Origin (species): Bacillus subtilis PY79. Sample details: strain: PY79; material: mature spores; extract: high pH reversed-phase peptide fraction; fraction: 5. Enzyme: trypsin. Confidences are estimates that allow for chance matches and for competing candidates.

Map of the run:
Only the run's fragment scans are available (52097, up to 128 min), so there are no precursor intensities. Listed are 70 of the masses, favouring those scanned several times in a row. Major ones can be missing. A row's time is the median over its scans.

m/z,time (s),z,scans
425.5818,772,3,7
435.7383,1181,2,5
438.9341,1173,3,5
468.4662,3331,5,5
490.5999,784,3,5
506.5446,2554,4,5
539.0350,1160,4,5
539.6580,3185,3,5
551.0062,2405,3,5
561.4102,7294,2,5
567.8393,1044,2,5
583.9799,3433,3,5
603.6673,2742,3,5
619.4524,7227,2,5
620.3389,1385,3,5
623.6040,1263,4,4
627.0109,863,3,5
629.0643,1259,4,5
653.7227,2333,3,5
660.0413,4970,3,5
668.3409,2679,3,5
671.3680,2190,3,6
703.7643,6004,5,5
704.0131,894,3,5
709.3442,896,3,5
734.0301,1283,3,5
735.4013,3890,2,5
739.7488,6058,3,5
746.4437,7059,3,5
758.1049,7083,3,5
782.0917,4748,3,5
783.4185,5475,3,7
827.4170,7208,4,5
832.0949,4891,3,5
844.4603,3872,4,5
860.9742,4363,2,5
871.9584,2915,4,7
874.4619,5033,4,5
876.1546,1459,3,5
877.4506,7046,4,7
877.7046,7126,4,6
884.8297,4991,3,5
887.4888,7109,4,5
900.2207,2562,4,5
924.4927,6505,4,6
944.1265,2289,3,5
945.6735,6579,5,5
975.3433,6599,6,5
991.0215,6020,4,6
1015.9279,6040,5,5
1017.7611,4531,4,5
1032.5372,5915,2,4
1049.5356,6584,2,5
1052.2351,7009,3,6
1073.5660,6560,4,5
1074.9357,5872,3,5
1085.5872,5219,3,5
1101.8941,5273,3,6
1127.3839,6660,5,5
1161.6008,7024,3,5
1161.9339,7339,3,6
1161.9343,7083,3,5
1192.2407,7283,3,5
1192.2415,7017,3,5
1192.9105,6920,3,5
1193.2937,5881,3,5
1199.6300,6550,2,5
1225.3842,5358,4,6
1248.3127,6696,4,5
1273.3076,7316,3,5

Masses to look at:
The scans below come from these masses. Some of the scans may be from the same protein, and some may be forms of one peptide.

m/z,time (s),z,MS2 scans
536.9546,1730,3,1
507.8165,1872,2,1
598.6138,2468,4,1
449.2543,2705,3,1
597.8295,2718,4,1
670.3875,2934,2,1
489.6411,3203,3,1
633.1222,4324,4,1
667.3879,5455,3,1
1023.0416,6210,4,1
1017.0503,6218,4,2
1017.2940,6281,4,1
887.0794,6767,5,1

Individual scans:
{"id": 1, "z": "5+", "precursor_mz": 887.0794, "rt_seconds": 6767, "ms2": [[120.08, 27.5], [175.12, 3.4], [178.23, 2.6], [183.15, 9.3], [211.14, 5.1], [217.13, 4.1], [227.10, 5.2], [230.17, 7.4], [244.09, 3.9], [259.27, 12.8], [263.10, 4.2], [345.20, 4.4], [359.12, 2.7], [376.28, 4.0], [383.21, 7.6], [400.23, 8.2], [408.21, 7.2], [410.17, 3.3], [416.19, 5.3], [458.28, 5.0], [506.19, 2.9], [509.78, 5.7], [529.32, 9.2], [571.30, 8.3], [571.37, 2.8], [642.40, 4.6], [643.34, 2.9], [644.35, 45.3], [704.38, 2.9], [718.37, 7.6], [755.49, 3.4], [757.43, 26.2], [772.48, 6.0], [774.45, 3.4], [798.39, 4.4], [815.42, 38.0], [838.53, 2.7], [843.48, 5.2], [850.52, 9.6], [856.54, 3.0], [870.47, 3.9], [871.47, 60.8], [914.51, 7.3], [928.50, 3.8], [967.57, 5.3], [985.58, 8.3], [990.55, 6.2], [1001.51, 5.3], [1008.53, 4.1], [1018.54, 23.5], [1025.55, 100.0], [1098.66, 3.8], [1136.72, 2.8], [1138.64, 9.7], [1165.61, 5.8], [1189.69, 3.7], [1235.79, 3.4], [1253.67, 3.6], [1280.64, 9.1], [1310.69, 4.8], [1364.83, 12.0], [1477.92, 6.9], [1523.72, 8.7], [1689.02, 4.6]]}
Explained peaks: {"376.28": "y1 +K[+229.1629]", "772.48": "y5", "345.20": "b1 +[+229.1629]-D", "458.28": "b2 +I", "914.51": "b6", "120.08": "immonium F", "230.17": "cleaved tag"}
Match: [+229.1629]-DIVDIEYIK[+229.1629]PRFDGPGLFVDNIYM[+15.9949]M[+15.9949]NIGLPEK[+229.1629]
Conf.: low, 50%
Protein: Uncharacterized protein YphB (yphB, P50742), if the peptide is right

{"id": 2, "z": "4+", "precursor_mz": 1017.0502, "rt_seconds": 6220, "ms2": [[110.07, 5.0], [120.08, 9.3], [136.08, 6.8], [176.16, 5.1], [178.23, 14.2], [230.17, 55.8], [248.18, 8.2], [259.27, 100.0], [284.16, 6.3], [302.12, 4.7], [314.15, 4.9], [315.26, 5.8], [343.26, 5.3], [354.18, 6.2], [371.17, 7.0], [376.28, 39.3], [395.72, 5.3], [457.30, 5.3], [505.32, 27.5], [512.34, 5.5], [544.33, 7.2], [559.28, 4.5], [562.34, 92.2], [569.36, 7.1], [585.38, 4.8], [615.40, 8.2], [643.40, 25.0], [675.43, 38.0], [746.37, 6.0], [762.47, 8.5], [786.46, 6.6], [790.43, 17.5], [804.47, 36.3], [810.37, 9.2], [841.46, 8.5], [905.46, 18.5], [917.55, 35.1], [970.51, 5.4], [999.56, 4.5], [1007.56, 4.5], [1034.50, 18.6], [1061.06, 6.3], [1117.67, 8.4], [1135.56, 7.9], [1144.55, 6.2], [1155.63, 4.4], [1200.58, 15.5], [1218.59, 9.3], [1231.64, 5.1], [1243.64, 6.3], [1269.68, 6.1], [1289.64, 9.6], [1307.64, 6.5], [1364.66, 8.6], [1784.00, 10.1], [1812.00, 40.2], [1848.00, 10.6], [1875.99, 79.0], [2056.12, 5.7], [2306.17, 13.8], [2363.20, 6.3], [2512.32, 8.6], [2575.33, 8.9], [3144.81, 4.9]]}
Explained peaks: {"376.28": "y1 +K[+229.1629]", "505.32": "y2 +E", "562.34": "y3 +G", "675.43": "y4 +L", "804.47": "y5 +E", "917.55": "y6 +L", "1117.67": "y8 +SL", "343.26": "b1 +[+229.1629]-I", "457.30": "b2 +N", "544.33": "b3 +S", "643.40": "b4 +V", "790.43": "b5 +M[+15.9949]", "905.46": "b6 +D", "1034.50": "b7 +E", "1135.56": "b8 +T", "1307.64": "b10 +TA", "1364.66": "b11 +G", "1875.99": "b14 +PGK[+229.1629]", "2306.17": "b18", "2363.20": "b19 +G", "1231.64": "b20²⁺ +V", "786.46": "y5-H2O", "841.46": "b6-CH4SO", "970.51": "b7-CH4SO", "1218.59": "b9-H2O", "1243.64": "b10-CH4SO", "1289.64": "b10-H2O", "1812.00": "b14-CH4SO", "2056.12": "b16-CH4SO", "2512.32": "b21-CH4SO", "315.26": "a1", "615.40": "a4", "1848.00": "a14", "512.34": "internal-PGK[+229.1629]", "569.36": "internal-GPGK[+229.1629]", "120.08": "immonium F", "230.17": "cleaved tag"}
Match: [+229.1629]-INSVM[+15.9949]DETTAGPGK[+229.1629]PFGEGVNASLTSLLELGEK[+229.1629]
Conf.: high, 99%
Protein: Putative dipeptidase YtjP (ytjP, O34944)

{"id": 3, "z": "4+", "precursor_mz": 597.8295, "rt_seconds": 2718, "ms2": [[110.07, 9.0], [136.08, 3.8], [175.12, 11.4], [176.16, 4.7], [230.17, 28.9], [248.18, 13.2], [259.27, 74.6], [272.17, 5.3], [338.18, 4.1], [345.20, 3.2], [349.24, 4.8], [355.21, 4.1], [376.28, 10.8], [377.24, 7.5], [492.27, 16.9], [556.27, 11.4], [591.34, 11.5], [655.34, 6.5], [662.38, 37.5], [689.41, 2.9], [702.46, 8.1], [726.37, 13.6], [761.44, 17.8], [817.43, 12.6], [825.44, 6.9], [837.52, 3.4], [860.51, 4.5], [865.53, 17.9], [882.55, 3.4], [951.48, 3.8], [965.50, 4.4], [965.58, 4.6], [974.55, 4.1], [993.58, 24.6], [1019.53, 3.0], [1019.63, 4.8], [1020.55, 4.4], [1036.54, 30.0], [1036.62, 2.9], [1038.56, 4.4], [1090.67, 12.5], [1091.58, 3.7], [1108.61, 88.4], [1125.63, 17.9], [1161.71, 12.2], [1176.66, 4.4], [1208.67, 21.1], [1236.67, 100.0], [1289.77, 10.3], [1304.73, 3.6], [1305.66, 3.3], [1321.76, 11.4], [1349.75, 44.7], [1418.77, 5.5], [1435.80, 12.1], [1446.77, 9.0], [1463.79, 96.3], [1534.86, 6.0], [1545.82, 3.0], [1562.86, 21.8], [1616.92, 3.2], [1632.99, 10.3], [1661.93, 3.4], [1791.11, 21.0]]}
Explained peaks: {"175.12": "y1 +R", "272.17": "y2 +P", "556.27": "y4 +HM[+15.9949]", "655.34": "y5 +V", "726.37": "y6 +A", "825.44": "y7 +V", "1038.56": "y9 +NV", "345.20": "b1 +[+229.1629]-D", "702.46": "b2 +K[+229.1629]", "865.53": "b3 +Y", "993.58": "b4 +Q", "1108.61": "b5 +D", "1236.67": "b6 +Q", "1349.75": "b7 +L", "1463.79": "b8 +N", "1562.86": "b9 +V", "1661.93": "b10 +V", "355.21": "y3-CH4SO", "492.27": "y4-CH4SO", "591.34": "y5-CH4SO", "662.38": "y6-CH4SO", "761.44": "y7-CH4SO", "860.51": "y8-CH4SO", "974.55": "y9-CH4SO", "1091.58": "b5-NH3", "1446.77": "b8-NH3", "837.52": "a3", "965.58": "a4", "1208.67": "a6", "1321.76": "a7", "1435.80": "a8", "1534.86": "a9", "110.07": "immonium H", "136.08": "immonium Y", "230.17": "cleaved tag"}
Match: [+229.1629]-DK[+229.1629]YQDQLNVVAVHM[+15.9949]PR isolated at M+1
Conf.: high, 99%
Protein: Thiol-disulfide oxidoreductase YkuV (ykuV, O31699)

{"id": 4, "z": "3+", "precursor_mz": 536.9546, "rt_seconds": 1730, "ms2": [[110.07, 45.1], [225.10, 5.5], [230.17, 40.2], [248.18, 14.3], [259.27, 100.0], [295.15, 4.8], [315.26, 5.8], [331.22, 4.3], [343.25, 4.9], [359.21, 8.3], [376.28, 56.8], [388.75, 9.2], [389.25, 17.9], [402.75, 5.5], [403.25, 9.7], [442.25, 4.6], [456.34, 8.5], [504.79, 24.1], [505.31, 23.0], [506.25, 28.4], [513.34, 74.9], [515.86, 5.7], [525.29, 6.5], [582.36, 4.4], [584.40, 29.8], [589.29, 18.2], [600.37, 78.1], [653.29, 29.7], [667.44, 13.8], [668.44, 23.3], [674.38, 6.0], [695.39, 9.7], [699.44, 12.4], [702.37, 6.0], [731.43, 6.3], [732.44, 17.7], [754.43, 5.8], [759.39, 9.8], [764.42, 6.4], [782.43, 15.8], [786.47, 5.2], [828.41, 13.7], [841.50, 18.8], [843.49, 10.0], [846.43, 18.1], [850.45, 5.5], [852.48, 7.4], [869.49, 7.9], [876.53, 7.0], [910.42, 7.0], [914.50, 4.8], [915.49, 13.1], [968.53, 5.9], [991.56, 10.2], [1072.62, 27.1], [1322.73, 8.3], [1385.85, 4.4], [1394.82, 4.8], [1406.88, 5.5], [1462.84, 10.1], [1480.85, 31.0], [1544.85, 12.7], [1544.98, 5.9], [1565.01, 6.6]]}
Explained peaks: {"376.28": "y1 +K[+229.1629]", "513.34": "y2 +H", "600.37": "y3 +S", "699.44": "y4 +V", "786.47": "y5 +S", "843.49": "y6 +G", "359.21": "b1 +[+229.1629]-E", "506.25": "b2 +M[+15.9949]", "653.29": "b3 +M[+15.9949]", "910.42": "b6 +LGS", "582.36": "y3-H2O", "442.25": "b2-CH4SO", "589.29": "b3-CH4SO", "702.37": "b4-CH4SO", "759.39": "b5-CH4SO", "846.43": "b6-CH4SO", "331.22": "a1", "110.07": "immonium H", "230.17": "cleaved tag"}
Match: [+229.1629]-EM[+15.9949]M[+15.9949]LGSVSHK[+229.1629]
Conf.: high, 99%
Protein: Universal stress protein YxiE (yxiE, P42297)

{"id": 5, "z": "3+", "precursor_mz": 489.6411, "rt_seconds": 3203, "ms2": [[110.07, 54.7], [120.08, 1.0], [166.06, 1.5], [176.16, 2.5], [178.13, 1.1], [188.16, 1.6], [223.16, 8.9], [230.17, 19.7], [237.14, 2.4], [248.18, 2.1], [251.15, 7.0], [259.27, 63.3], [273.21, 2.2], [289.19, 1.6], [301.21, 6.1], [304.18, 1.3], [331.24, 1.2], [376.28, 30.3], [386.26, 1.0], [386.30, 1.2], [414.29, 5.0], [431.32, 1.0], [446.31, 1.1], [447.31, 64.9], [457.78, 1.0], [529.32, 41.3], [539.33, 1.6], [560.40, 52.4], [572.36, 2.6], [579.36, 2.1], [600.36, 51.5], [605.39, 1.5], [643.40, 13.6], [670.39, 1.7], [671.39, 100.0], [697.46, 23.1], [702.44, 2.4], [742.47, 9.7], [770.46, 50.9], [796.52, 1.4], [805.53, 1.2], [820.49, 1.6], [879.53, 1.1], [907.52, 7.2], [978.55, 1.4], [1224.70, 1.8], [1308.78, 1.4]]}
Explained peaks: {"376.28": "y1 +K[+229.1629]", "447.31": "y2 +A", "560.40": "y3 +L", "697.46": "y4 +H", "796.52": "y5 +V", "301.21": "b1 +[+229.1629]-A", "414.29": "b2 +L", "529.32": "b3 +D", "600.36": "b4 +A", "671.39": "b5 +A", "770.46": "b6 +V", "907.52": "b7 +H", "273.21": "a1", "386.30": "a2", "572.36": "a4", "643.40": "a5", "742.47": "a6", "879.53": "a7", "223.16": "internal-HL-CO", "237.14": "internal-VH", "251.15": "internal-HL", "110.07": "immonium H", "230.17": "cleaved tag"}
Match: [+229.1629]-ALDAAVHLAK[+229.1629]
Conf.: high, 99%
Protein: Universal stress protein YxiE (yxiE, P42297)

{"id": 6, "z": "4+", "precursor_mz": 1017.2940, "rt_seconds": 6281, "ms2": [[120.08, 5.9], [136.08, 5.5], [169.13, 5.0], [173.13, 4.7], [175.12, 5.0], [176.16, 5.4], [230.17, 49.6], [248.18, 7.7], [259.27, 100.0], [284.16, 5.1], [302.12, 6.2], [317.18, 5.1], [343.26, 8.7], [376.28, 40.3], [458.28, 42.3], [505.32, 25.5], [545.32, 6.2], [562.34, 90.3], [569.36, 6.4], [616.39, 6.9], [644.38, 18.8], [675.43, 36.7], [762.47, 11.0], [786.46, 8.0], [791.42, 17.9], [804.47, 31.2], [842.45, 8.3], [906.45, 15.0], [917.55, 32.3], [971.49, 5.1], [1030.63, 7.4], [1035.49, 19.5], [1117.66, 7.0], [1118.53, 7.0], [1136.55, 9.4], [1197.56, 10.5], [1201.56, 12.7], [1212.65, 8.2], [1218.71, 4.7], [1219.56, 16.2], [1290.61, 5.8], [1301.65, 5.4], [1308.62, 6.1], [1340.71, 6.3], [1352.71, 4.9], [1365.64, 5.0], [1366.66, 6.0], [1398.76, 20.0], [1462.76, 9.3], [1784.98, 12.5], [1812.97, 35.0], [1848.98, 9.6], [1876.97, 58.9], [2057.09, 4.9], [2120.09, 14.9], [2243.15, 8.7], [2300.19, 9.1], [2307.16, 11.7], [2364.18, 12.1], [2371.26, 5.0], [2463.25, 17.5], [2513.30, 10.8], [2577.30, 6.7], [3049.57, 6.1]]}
Against scan 2, the neutral mass is about 0.98 Da heavier. Shared peaks include that scan's b1, y1, y2, y3, y4, y5, y6 and y8. Shifted by that mass: that scan's b2 to 458.28, b3 to 545.32, b4 to 644.38, b5 to 791.42, b6 to 906.45.
Explained peaks: {"376.28": "y1 +K[+229.1629]", "505.32": "y2 +E", "562.34": "y3 +G", "675.43": "y4 +L", "804.47": "y5 +E", "917.55": "y6 +L", "1030.63": "y7 +L", "1117.66": "y8 +S", "1218.71": "y9 +T", "343.26": "b1 +[+229.1629]-I", "458.28": "b2 +N[+0.9840]", "545.32": "b3 +S", "644.38": "b4 +V", "791.42": "b5 +M[+15.9949]", "906.45": "b6 +D", "1035.49": "b7 +E", "1136.55": "b8 +T", "1308.62": "b10 +TA", "1365.64": "b11 +G", "1876.97": "b14 +PGK[+229.1629]", "2307.16": "b18", "2364.18": "b19 +G", "2463.25": "b20 +V", "2577.30": "b21 +N", "786.46": "y5-H2O", "842.45": "b6-CH4SO", "971.49": "b7-CH4SO", "1118.53": "b8-H2O", "1290.61": "b10-H2O", "1301.65": "b11-CH4SO", "1812.97": "b14-CH4SO", "2057.09": "b16-CH4SO", "2300.19": "b19-CH4SO", "2513.30": "b21-CH4SO", "616.39": "a4", "1848.98": "a14", "569.36": "internal-GPGK[+229.1629]", "120.08": "immonium F", "230.17": "cleaved tag"}
Match: [+229.1629]-IN[+0.9840]SVM[+15.9949]DETTAGPGK[+229.1629]PFGEGVNASLTSLLELGEK[+229.1629]
Conf.: high, 99%
Protein: Putative dipeptidase YtjP (ytjP, O34944)

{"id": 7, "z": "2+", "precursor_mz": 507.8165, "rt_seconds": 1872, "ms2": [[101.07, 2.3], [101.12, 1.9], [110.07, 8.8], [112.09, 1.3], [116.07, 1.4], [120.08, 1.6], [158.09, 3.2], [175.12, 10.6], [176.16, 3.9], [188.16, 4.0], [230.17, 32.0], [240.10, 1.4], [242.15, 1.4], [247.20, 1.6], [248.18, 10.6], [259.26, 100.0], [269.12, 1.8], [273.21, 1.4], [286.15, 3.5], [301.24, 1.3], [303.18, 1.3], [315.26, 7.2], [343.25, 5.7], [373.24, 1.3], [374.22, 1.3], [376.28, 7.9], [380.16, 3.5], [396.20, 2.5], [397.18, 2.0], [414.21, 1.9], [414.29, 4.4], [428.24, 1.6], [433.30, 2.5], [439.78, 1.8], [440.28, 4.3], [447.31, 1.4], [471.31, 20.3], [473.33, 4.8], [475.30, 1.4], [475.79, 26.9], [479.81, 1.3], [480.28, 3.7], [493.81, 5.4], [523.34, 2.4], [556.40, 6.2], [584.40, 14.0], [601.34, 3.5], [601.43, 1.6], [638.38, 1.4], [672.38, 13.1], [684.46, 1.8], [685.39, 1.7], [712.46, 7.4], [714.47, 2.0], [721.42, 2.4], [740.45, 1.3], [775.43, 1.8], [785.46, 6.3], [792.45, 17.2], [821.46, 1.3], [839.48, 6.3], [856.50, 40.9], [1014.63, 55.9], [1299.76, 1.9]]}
Explained peaks: {"175.12": "y1 +R", "303.18": "y2 +Q", "601.34": "y5 +GIQ", "672.38": "y6 +A", "343.25": "b1 +[+229.1629]-I", "414.29": "b2 +A", "471.31": "b3 +G", "584.40": "b4 +I", "712.46": "b5 +Q", "158.09": "y1-NH3", "286.15": "y2-NH3", "414.21": "y3-NH3", "315.26": "a1", "556.40": "a4", "684.46": "a5", "1014.63": "prec", "101.07": "immonium Q", "112.09": "immonium R-NH3", "230.17": "cleaved tag"}
Match: [+229.1629]-IAGIQQR
Conf.: high, 99%
Protein: Fluoride-specific ion channel FluC 2 (fluC2, O07591)

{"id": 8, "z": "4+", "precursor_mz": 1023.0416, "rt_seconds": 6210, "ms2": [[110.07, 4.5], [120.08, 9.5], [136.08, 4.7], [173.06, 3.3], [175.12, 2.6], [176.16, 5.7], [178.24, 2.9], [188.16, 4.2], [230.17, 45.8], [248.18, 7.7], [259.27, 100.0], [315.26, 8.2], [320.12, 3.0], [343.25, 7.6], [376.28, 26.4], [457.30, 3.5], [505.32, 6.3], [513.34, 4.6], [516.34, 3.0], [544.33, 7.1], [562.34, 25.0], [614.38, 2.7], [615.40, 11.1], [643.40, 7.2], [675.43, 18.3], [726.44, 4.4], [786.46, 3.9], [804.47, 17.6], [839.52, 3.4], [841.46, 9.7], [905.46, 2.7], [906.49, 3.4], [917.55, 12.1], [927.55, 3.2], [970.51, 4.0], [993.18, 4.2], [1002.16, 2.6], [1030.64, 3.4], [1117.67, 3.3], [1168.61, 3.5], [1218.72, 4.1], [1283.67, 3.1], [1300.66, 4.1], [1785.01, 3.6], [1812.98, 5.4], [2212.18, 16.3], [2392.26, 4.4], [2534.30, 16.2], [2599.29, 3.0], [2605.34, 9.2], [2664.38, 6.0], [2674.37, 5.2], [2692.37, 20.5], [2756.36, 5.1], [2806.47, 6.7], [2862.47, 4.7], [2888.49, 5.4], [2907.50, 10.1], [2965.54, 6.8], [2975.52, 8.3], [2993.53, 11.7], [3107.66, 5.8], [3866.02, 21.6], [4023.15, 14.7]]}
Explained peaks: {"376.28": "y1 +K[+229.1629]", "505.32": "y2 +E", "562.34": "y3 +G", "675.43": "y4 +L", "804.47": "y5 +E", "917.55": "y6 +L", "1030.64": "y7 +L", "1117.67": "y8 +S", "1218.72": "y9 +T", "343.25": "b1 +[+229.1629]-I", "457.30": "b2 +N", "544.33": "b3 +S", "643.40": "b4 +V", "905.46": "b6 +M[+15.9949]D", "786.46": "y5-H2O", "726.44": "b5-CH4SO", "841.46": "b6-CH4SO", "970.51": "b7-CH4SO", "1300.66": "b11-CH4SO", "315.26": "a1", "516.34": "a3", "615.40": "a4", "120.08": "immonium F", "230.17": "cleaved tag"}
Match: [+229.1629]-INSVM[+15.9949]DETTAGPGK[+229.1629]PFGEGVNASLTSLLELGEK[+229.1629] with an aluminium ion in place of three protons (+23.958 Da) (unlocalised)
Conf.: low, 40%
Protein: Putative dipeptidase YtjP (ytjP, O34944), if the peptide is right

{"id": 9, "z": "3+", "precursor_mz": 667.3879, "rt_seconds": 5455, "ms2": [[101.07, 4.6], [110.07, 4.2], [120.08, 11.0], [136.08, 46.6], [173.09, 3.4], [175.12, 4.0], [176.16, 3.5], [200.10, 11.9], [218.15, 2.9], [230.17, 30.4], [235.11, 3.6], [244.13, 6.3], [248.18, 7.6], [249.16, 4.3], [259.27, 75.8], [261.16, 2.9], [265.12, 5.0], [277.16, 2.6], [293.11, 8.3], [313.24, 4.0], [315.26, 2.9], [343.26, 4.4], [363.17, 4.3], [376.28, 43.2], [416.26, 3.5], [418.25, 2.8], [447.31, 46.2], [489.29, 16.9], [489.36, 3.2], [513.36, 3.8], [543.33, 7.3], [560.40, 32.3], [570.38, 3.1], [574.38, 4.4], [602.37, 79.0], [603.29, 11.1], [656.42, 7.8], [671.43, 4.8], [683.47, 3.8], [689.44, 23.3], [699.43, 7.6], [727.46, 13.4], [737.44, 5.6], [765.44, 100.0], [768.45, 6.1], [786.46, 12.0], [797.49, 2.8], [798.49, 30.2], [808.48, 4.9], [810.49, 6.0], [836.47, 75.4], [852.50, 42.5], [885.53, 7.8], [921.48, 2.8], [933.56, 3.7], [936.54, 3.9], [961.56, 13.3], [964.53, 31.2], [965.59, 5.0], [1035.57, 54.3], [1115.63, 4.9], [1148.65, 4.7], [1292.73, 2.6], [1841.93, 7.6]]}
Explained peaks: {"376.28": "y1 +K[+229.1629]", "447.31": "y2 +A", "560.40": "y3 +L", "689.44": "y4 +E", "852.50": "y5 +Y", "965.59": "y6 +I", "418.25": "b2 +[+229.1629]-ST", "489.29": "b3 +A", "602.37": "b4 +L", "765.44": "b5 +Y", "836.47": "b6 +A", "964.53": "b7 +Q", "1035.57": "b8 +A", "1148.65": "b9 +I", "671.43": "y4-H2O", "574.38": "a4", "737.44": "a5", "808.48": "a6", "936.54": "a7", "173.09": "internal-TA", "200.10": "internal-AQ", "235.11": "internal-YA", "249.16": "internal-LY-CO", "265.12": "internal-YE-CO", "277.16": "internal-LY", "293.11": "internal-YE", "363.17": "internal-YAQ", "101.07": "immonium Q", "136.08": "immonium Y", "230.17": "cleaved tag"}
Match: [+229.1629]-STALYAQAIYELAK[+229.1629]
Conf.: high, 99%
Protein: Putative dipeptidase YtjP (ytjP, O34944)

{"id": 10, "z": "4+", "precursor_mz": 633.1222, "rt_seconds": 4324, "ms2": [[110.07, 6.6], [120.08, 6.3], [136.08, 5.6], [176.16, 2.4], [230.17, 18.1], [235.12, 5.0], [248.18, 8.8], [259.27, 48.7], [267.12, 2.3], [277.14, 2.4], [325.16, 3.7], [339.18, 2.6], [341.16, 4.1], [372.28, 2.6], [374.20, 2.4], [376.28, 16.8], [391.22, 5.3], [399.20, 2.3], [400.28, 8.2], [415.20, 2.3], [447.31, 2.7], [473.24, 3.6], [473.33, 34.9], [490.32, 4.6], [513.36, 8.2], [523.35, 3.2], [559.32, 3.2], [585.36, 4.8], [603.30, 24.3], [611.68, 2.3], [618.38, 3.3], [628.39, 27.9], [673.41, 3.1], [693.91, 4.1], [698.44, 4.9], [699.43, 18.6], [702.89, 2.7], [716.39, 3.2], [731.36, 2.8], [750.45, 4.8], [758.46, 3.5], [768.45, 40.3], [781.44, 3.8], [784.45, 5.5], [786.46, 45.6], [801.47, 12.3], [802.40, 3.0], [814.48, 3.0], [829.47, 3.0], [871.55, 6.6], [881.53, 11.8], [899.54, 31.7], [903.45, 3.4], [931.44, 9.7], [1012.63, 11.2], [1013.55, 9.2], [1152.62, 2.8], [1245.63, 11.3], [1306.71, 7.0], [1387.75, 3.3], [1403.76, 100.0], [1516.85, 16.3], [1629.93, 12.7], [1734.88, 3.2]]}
Explained peaks: {"376.28": "y1 +K[+229.1629]", "473.33": "y2 +P", "673.41": "y4 +AE", "801.47": "y5 +Q", "1013.55": "y7 +PN[+0.9840]", "1306.71": "y9 +HR", "1403.76": "y10 +P", "1516.85": "y11 +I", "1629.93": "y12 +L", "400.28": "b2 +[+229.1629]-GI", "513.36": "b3 +I", "628.39": "b4 +D", "699.43": "b5 +A", "786.46": "b6 +S", "899.54": "b7 +L", "1012.63": "b8 +L", "758.46": "b12²⁺", "784.45": "y5-NH3", "1152.62": "y8-NH3", "768.45": "b6-H2O", "881.53": "b7-H2O", "372.28": "a2", "871.55": "a7", "235.12": "internal-PH", "391.22": "internal-PHR", "603.30": "internal-PHRPN[+0.9840]", "731.36": "internal-PHRPN[+0.9840]Q", "110.07": "immonium H", "230.17": "cleaved tag"}
Match: [+229.1629]-GIIDASLLIPHRPN[+0.9840]QAEPK[+229.1629] isolated at M+1
Conf.: fairly high, 90%
Protein: Putative dipeptidase YtjP (ytjP, O34944)

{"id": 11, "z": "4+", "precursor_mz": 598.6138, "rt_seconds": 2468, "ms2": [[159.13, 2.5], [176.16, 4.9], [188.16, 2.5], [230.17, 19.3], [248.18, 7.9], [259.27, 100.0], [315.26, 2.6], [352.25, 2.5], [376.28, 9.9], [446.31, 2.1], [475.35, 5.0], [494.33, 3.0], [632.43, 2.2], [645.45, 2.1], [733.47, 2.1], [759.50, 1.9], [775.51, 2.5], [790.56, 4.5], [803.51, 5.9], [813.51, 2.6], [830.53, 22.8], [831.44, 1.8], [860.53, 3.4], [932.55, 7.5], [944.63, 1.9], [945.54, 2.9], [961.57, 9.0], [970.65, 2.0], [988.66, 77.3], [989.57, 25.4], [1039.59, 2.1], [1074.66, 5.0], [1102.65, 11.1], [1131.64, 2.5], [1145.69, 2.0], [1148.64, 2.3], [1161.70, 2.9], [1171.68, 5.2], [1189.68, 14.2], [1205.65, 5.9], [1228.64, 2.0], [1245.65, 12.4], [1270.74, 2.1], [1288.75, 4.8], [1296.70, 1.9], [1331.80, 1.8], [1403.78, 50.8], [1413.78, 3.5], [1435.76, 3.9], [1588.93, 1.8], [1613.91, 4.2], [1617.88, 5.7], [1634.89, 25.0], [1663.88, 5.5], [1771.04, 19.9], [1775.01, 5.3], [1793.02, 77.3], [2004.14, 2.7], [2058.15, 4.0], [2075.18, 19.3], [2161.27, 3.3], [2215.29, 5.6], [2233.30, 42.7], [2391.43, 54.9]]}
Explained peaks: {"376.28": "y1 +K[+229.1629]", "790.56": "y3 +GK[+229.1629]", "446.31": "y4²⁺ +T", "988.66": "y5 +P", "1588.93": "y11", "803.51": "b3 +[+229.1629]-SK[+229.1629]E", "860.53": "b4 +G", "989.57": "b5 +E", "1102.65": "b6 +I", "1189.68": "b7 +S", "1288.75": "b8 +V", "1403.78": "b9 +D", "970.65": "y5-H2O", "1171.68": "b7-H2O", "1270.74": "b8-H2O", "775.51": "a3", "961.57": "a5", "1074.66": "a6", "1161.70": "a7", "2391.43": "prec", "230.17": "cleaved tag"}
Match: [+229.1629]-SK[+229.1629]EGEISVDPTGK[+229.1629]K[+229.1629]
Conf.: high, 99%
Protein: Uncharacterized protein YlxR (ylxR, P32728)

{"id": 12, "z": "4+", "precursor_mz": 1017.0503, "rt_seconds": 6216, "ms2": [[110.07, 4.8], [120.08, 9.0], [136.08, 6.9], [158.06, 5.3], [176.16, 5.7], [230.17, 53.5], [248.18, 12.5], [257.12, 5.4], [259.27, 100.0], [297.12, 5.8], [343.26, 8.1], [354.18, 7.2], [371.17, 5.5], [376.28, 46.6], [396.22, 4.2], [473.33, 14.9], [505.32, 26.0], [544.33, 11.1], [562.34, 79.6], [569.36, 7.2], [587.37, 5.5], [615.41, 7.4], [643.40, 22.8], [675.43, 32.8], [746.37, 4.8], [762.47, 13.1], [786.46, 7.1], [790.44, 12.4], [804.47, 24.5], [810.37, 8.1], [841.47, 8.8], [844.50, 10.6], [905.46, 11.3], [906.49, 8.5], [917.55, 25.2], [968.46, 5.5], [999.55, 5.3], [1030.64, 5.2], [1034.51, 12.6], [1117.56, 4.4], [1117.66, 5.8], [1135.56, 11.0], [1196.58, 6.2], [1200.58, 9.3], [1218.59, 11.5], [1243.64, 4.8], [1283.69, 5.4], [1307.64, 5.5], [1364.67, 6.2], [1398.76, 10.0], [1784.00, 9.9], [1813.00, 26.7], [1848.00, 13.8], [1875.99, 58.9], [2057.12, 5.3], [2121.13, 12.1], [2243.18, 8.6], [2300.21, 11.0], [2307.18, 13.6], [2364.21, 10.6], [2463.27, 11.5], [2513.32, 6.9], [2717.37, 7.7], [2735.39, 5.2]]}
Same precursor as scan 2 and at about the same time. Recurring here: scan 2's b14, y1, y2, y3, y4, y5, y6 and y8.
Explained peaks: {"376.28": "y1 +K[+229.1629]", "505.32": "y2 +E", "562.34": "y3 +G", "675.43": "y4 +L", "804.47": "y5 +E", "917.55": "y6 +L", "1030.64": "y7 +L", "1117.66": "y8 +S", "343.26": "b1 +[+229.1629]-I", "544.33": "b3 +NS", "643.40": "b4 +V", "790.44": "b5 +M[+15.9949]", "905.46": "b6 +D", "1034.51": "b7 +E", "1135.56": "b8 +T", "1307.64": "b10 +TA", "1364.67": "b11 +G", "1875.99": "b14 +PGK[+229.1629]", "786.46": "y5-H2O", "841.47": "b6-CH4SO", "1218.59": "b9-H2O", "1243.64": "b10-CH4SO", "2717.37": "b23-NH3", "615.41": "a4", "1848.00": "a14", "569.36": "internal-GPGK[+229.1629]", "120.08": "immonium F", "230.17": "cleaved tag"}
Match: [+229.1629]-INSVM[+15.9949]DETTAGPGK[+229.1629]PFGEGVNASLTSLLELGEK[+229.1629]
Conf.: high, 99%
Protein: Putative dipeptidase YtjP (ytjP, O34944)

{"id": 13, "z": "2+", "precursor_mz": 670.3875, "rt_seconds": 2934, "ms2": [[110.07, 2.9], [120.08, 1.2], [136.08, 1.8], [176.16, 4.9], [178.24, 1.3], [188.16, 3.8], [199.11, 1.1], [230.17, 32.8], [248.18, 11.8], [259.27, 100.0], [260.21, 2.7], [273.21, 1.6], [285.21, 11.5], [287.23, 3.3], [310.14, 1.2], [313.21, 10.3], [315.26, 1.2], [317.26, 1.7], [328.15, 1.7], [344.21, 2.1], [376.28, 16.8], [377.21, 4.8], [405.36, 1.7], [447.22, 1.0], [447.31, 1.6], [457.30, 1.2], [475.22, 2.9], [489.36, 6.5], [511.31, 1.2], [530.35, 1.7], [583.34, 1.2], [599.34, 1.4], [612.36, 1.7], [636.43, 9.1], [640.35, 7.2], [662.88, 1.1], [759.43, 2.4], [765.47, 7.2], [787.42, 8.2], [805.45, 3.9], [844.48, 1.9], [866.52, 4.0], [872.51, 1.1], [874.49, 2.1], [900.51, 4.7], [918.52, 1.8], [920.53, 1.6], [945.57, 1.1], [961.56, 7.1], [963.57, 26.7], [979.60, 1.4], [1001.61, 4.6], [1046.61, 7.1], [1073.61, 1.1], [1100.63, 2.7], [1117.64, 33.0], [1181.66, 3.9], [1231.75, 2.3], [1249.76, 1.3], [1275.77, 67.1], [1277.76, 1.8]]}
Explained peaks: {"376.28": "y1 +K[+229.1629]", "489.36": "y2 +I", "636.43": "y3 +F", "765.47": "y4 +E", "866.52": "y5 +T", "963.57": "y6 +P", "377.21": "b1 +[+229.1629]-M[+15.9949]", "945.57": "y6-H2O", "511.31": "b3-CH4SO", "640.35": "b4-CH4SO", "787.42": "b5-CH4SO", "900.51": "b6-CH4SO", "120.08": "immonium F", "230.17": "cleaved tag"}
Match: [+229.1629]-M[+15.9949]PTEFIK[+229.1629]
Conf.: high, 99%
Protein: Uncharacterized protein YphB (yphB, P50742)

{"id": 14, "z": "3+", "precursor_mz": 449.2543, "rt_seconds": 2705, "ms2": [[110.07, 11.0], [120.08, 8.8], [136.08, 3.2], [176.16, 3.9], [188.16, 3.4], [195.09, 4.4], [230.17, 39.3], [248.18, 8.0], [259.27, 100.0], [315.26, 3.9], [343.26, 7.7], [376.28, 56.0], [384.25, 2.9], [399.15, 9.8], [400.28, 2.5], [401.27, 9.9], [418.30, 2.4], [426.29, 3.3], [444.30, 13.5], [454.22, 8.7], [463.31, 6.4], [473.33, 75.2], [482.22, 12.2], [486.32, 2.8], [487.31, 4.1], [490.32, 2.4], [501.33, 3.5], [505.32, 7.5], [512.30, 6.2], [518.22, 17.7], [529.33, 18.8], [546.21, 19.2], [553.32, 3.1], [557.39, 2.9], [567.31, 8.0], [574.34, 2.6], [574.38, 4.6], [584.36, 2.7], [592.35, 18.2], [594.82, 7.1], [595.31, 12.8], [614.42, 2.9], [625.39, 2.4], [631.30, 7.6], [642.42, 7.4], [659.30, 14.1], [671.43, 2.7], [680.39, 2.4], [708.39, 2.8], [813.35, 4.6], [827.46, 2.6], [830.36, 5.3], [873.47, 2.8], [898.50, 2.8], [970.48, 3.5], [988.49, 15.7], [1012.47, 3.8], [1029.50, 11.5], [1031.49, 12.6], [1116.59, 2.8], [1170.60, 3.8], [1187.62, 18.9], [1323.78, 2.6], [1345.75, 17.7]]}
Explained peaks: {"376.28": "y1 +K[+229.1629]", "473.33": "y2 +P", "574.38": "y3 +T", "195.09": "b2 +HG", "399.15": "b4 +M[+15.9949]G", "546.21": "b5 +F", "659.30": "b6 +I", "970.48": "b9 +LTP", "482.22": "b5-CH4SO", "708.39": "b7-CH4SO", "518.22": "a5", "631.30": "a6", "1345.75": "prec", "110.07": "immonium H", "120.08": "immonium F", "230.17": "cleaved tag"}
Match: HGM[+15.9949]GFILTPK[+229.1629]
Conf.: high, 99%
Protein: Uncharacterized protein YphB (yphB, P50742)

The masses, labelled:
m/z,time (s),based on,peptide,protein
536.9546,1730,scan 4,[+229.1629]-EM[+15.9949]M[+15.9949]LGSVSHK[+229.1629],yxiE
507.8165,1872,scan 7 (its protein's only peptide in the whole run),[+229.1629]-IAGIQQR,fluC2 (rests on one peptide)
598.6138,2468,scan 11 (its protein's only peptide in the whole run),[+229.1629]-SK[+229.1629]EGEISVDPTGK[+229.1629]K[+229.1629],ylxR (rests on one peptide)
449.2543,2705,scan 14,HGM[+15.9949]GFILTPK[+229.1629],yphB
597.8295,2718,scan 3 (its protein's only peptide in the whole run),[+229.1629]-DK[+229.1629]YQDQLNVVAVHM[+15.9949]PR isolated at M+1,ykuV (rests on one peptide)
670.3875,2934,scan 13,[+229.1629]-M[+15.9949]PTEFIK[+229.1629],yphB
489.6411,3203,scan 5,[+229.1629]-ALDAAVHLAK[+229.1629],yxiE
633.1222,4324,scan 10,[+229.1629]-GIIDASLLIPHRPN[+0.9840]QAEPK[+229.1629] isolated at M+1,ytjP
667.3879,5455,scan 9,[+229.1629]-STALYAQAIYELAK[+229.1629],ytjP
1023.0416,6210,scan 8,"[+229.1629]-INSVM[+15.9949]DETTAGPGK[+229.1629]PFGEGVNASLTSLLELGEK[+229.1629] and an aluminium ion in place of three protons (+23.958 Da), position not fixed by the fragments (only a guess)","ytjP, if the peptide is right"
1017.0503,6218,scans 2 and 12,[+229.1629]-INSVM[+15.9949]DETTAGPGK[+229.1629]PFGEGVNASLTSLLELGEK[+229.1629],ytjP
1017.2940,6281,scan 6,[+229.1629]-IN[+0.9840]SVM[+15.9949]DETTAGPGK[+229.1629]PFGEGVNASLTSLLELGEK[+229.1629],ytjP
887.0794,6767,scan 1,[+229.1629]-DIVDIEYIK[+229.1629]PRFDGPGLFVDNIYM[+15.9949]M[+15.9949]NIGLPEK[+229.1629] (only a guess),"yphB, if the peptide is right"

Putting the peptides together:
- Scans 2, 6, 9, 10 and 12: 3 peptides of Putative dipeptidase YtjP (ytjP, O34944). These scans cover residues 24-56, 185-203 and 450-463 of its 463 residues. Scan 8 may belong here too.
- Scans 4 and 5: 2 peptides of Universal stress protein YxiE (yxiE, P42297). These scans cover residues 18-27 and 126-135 of its 148 residues.
- Scans 13 and 14: 2 peptides of Uncharacterized protein YphB (yphB, P50742). These scans cover residues 196-205 and 284-290 of its 297 residues. Scan 1 may belong here too.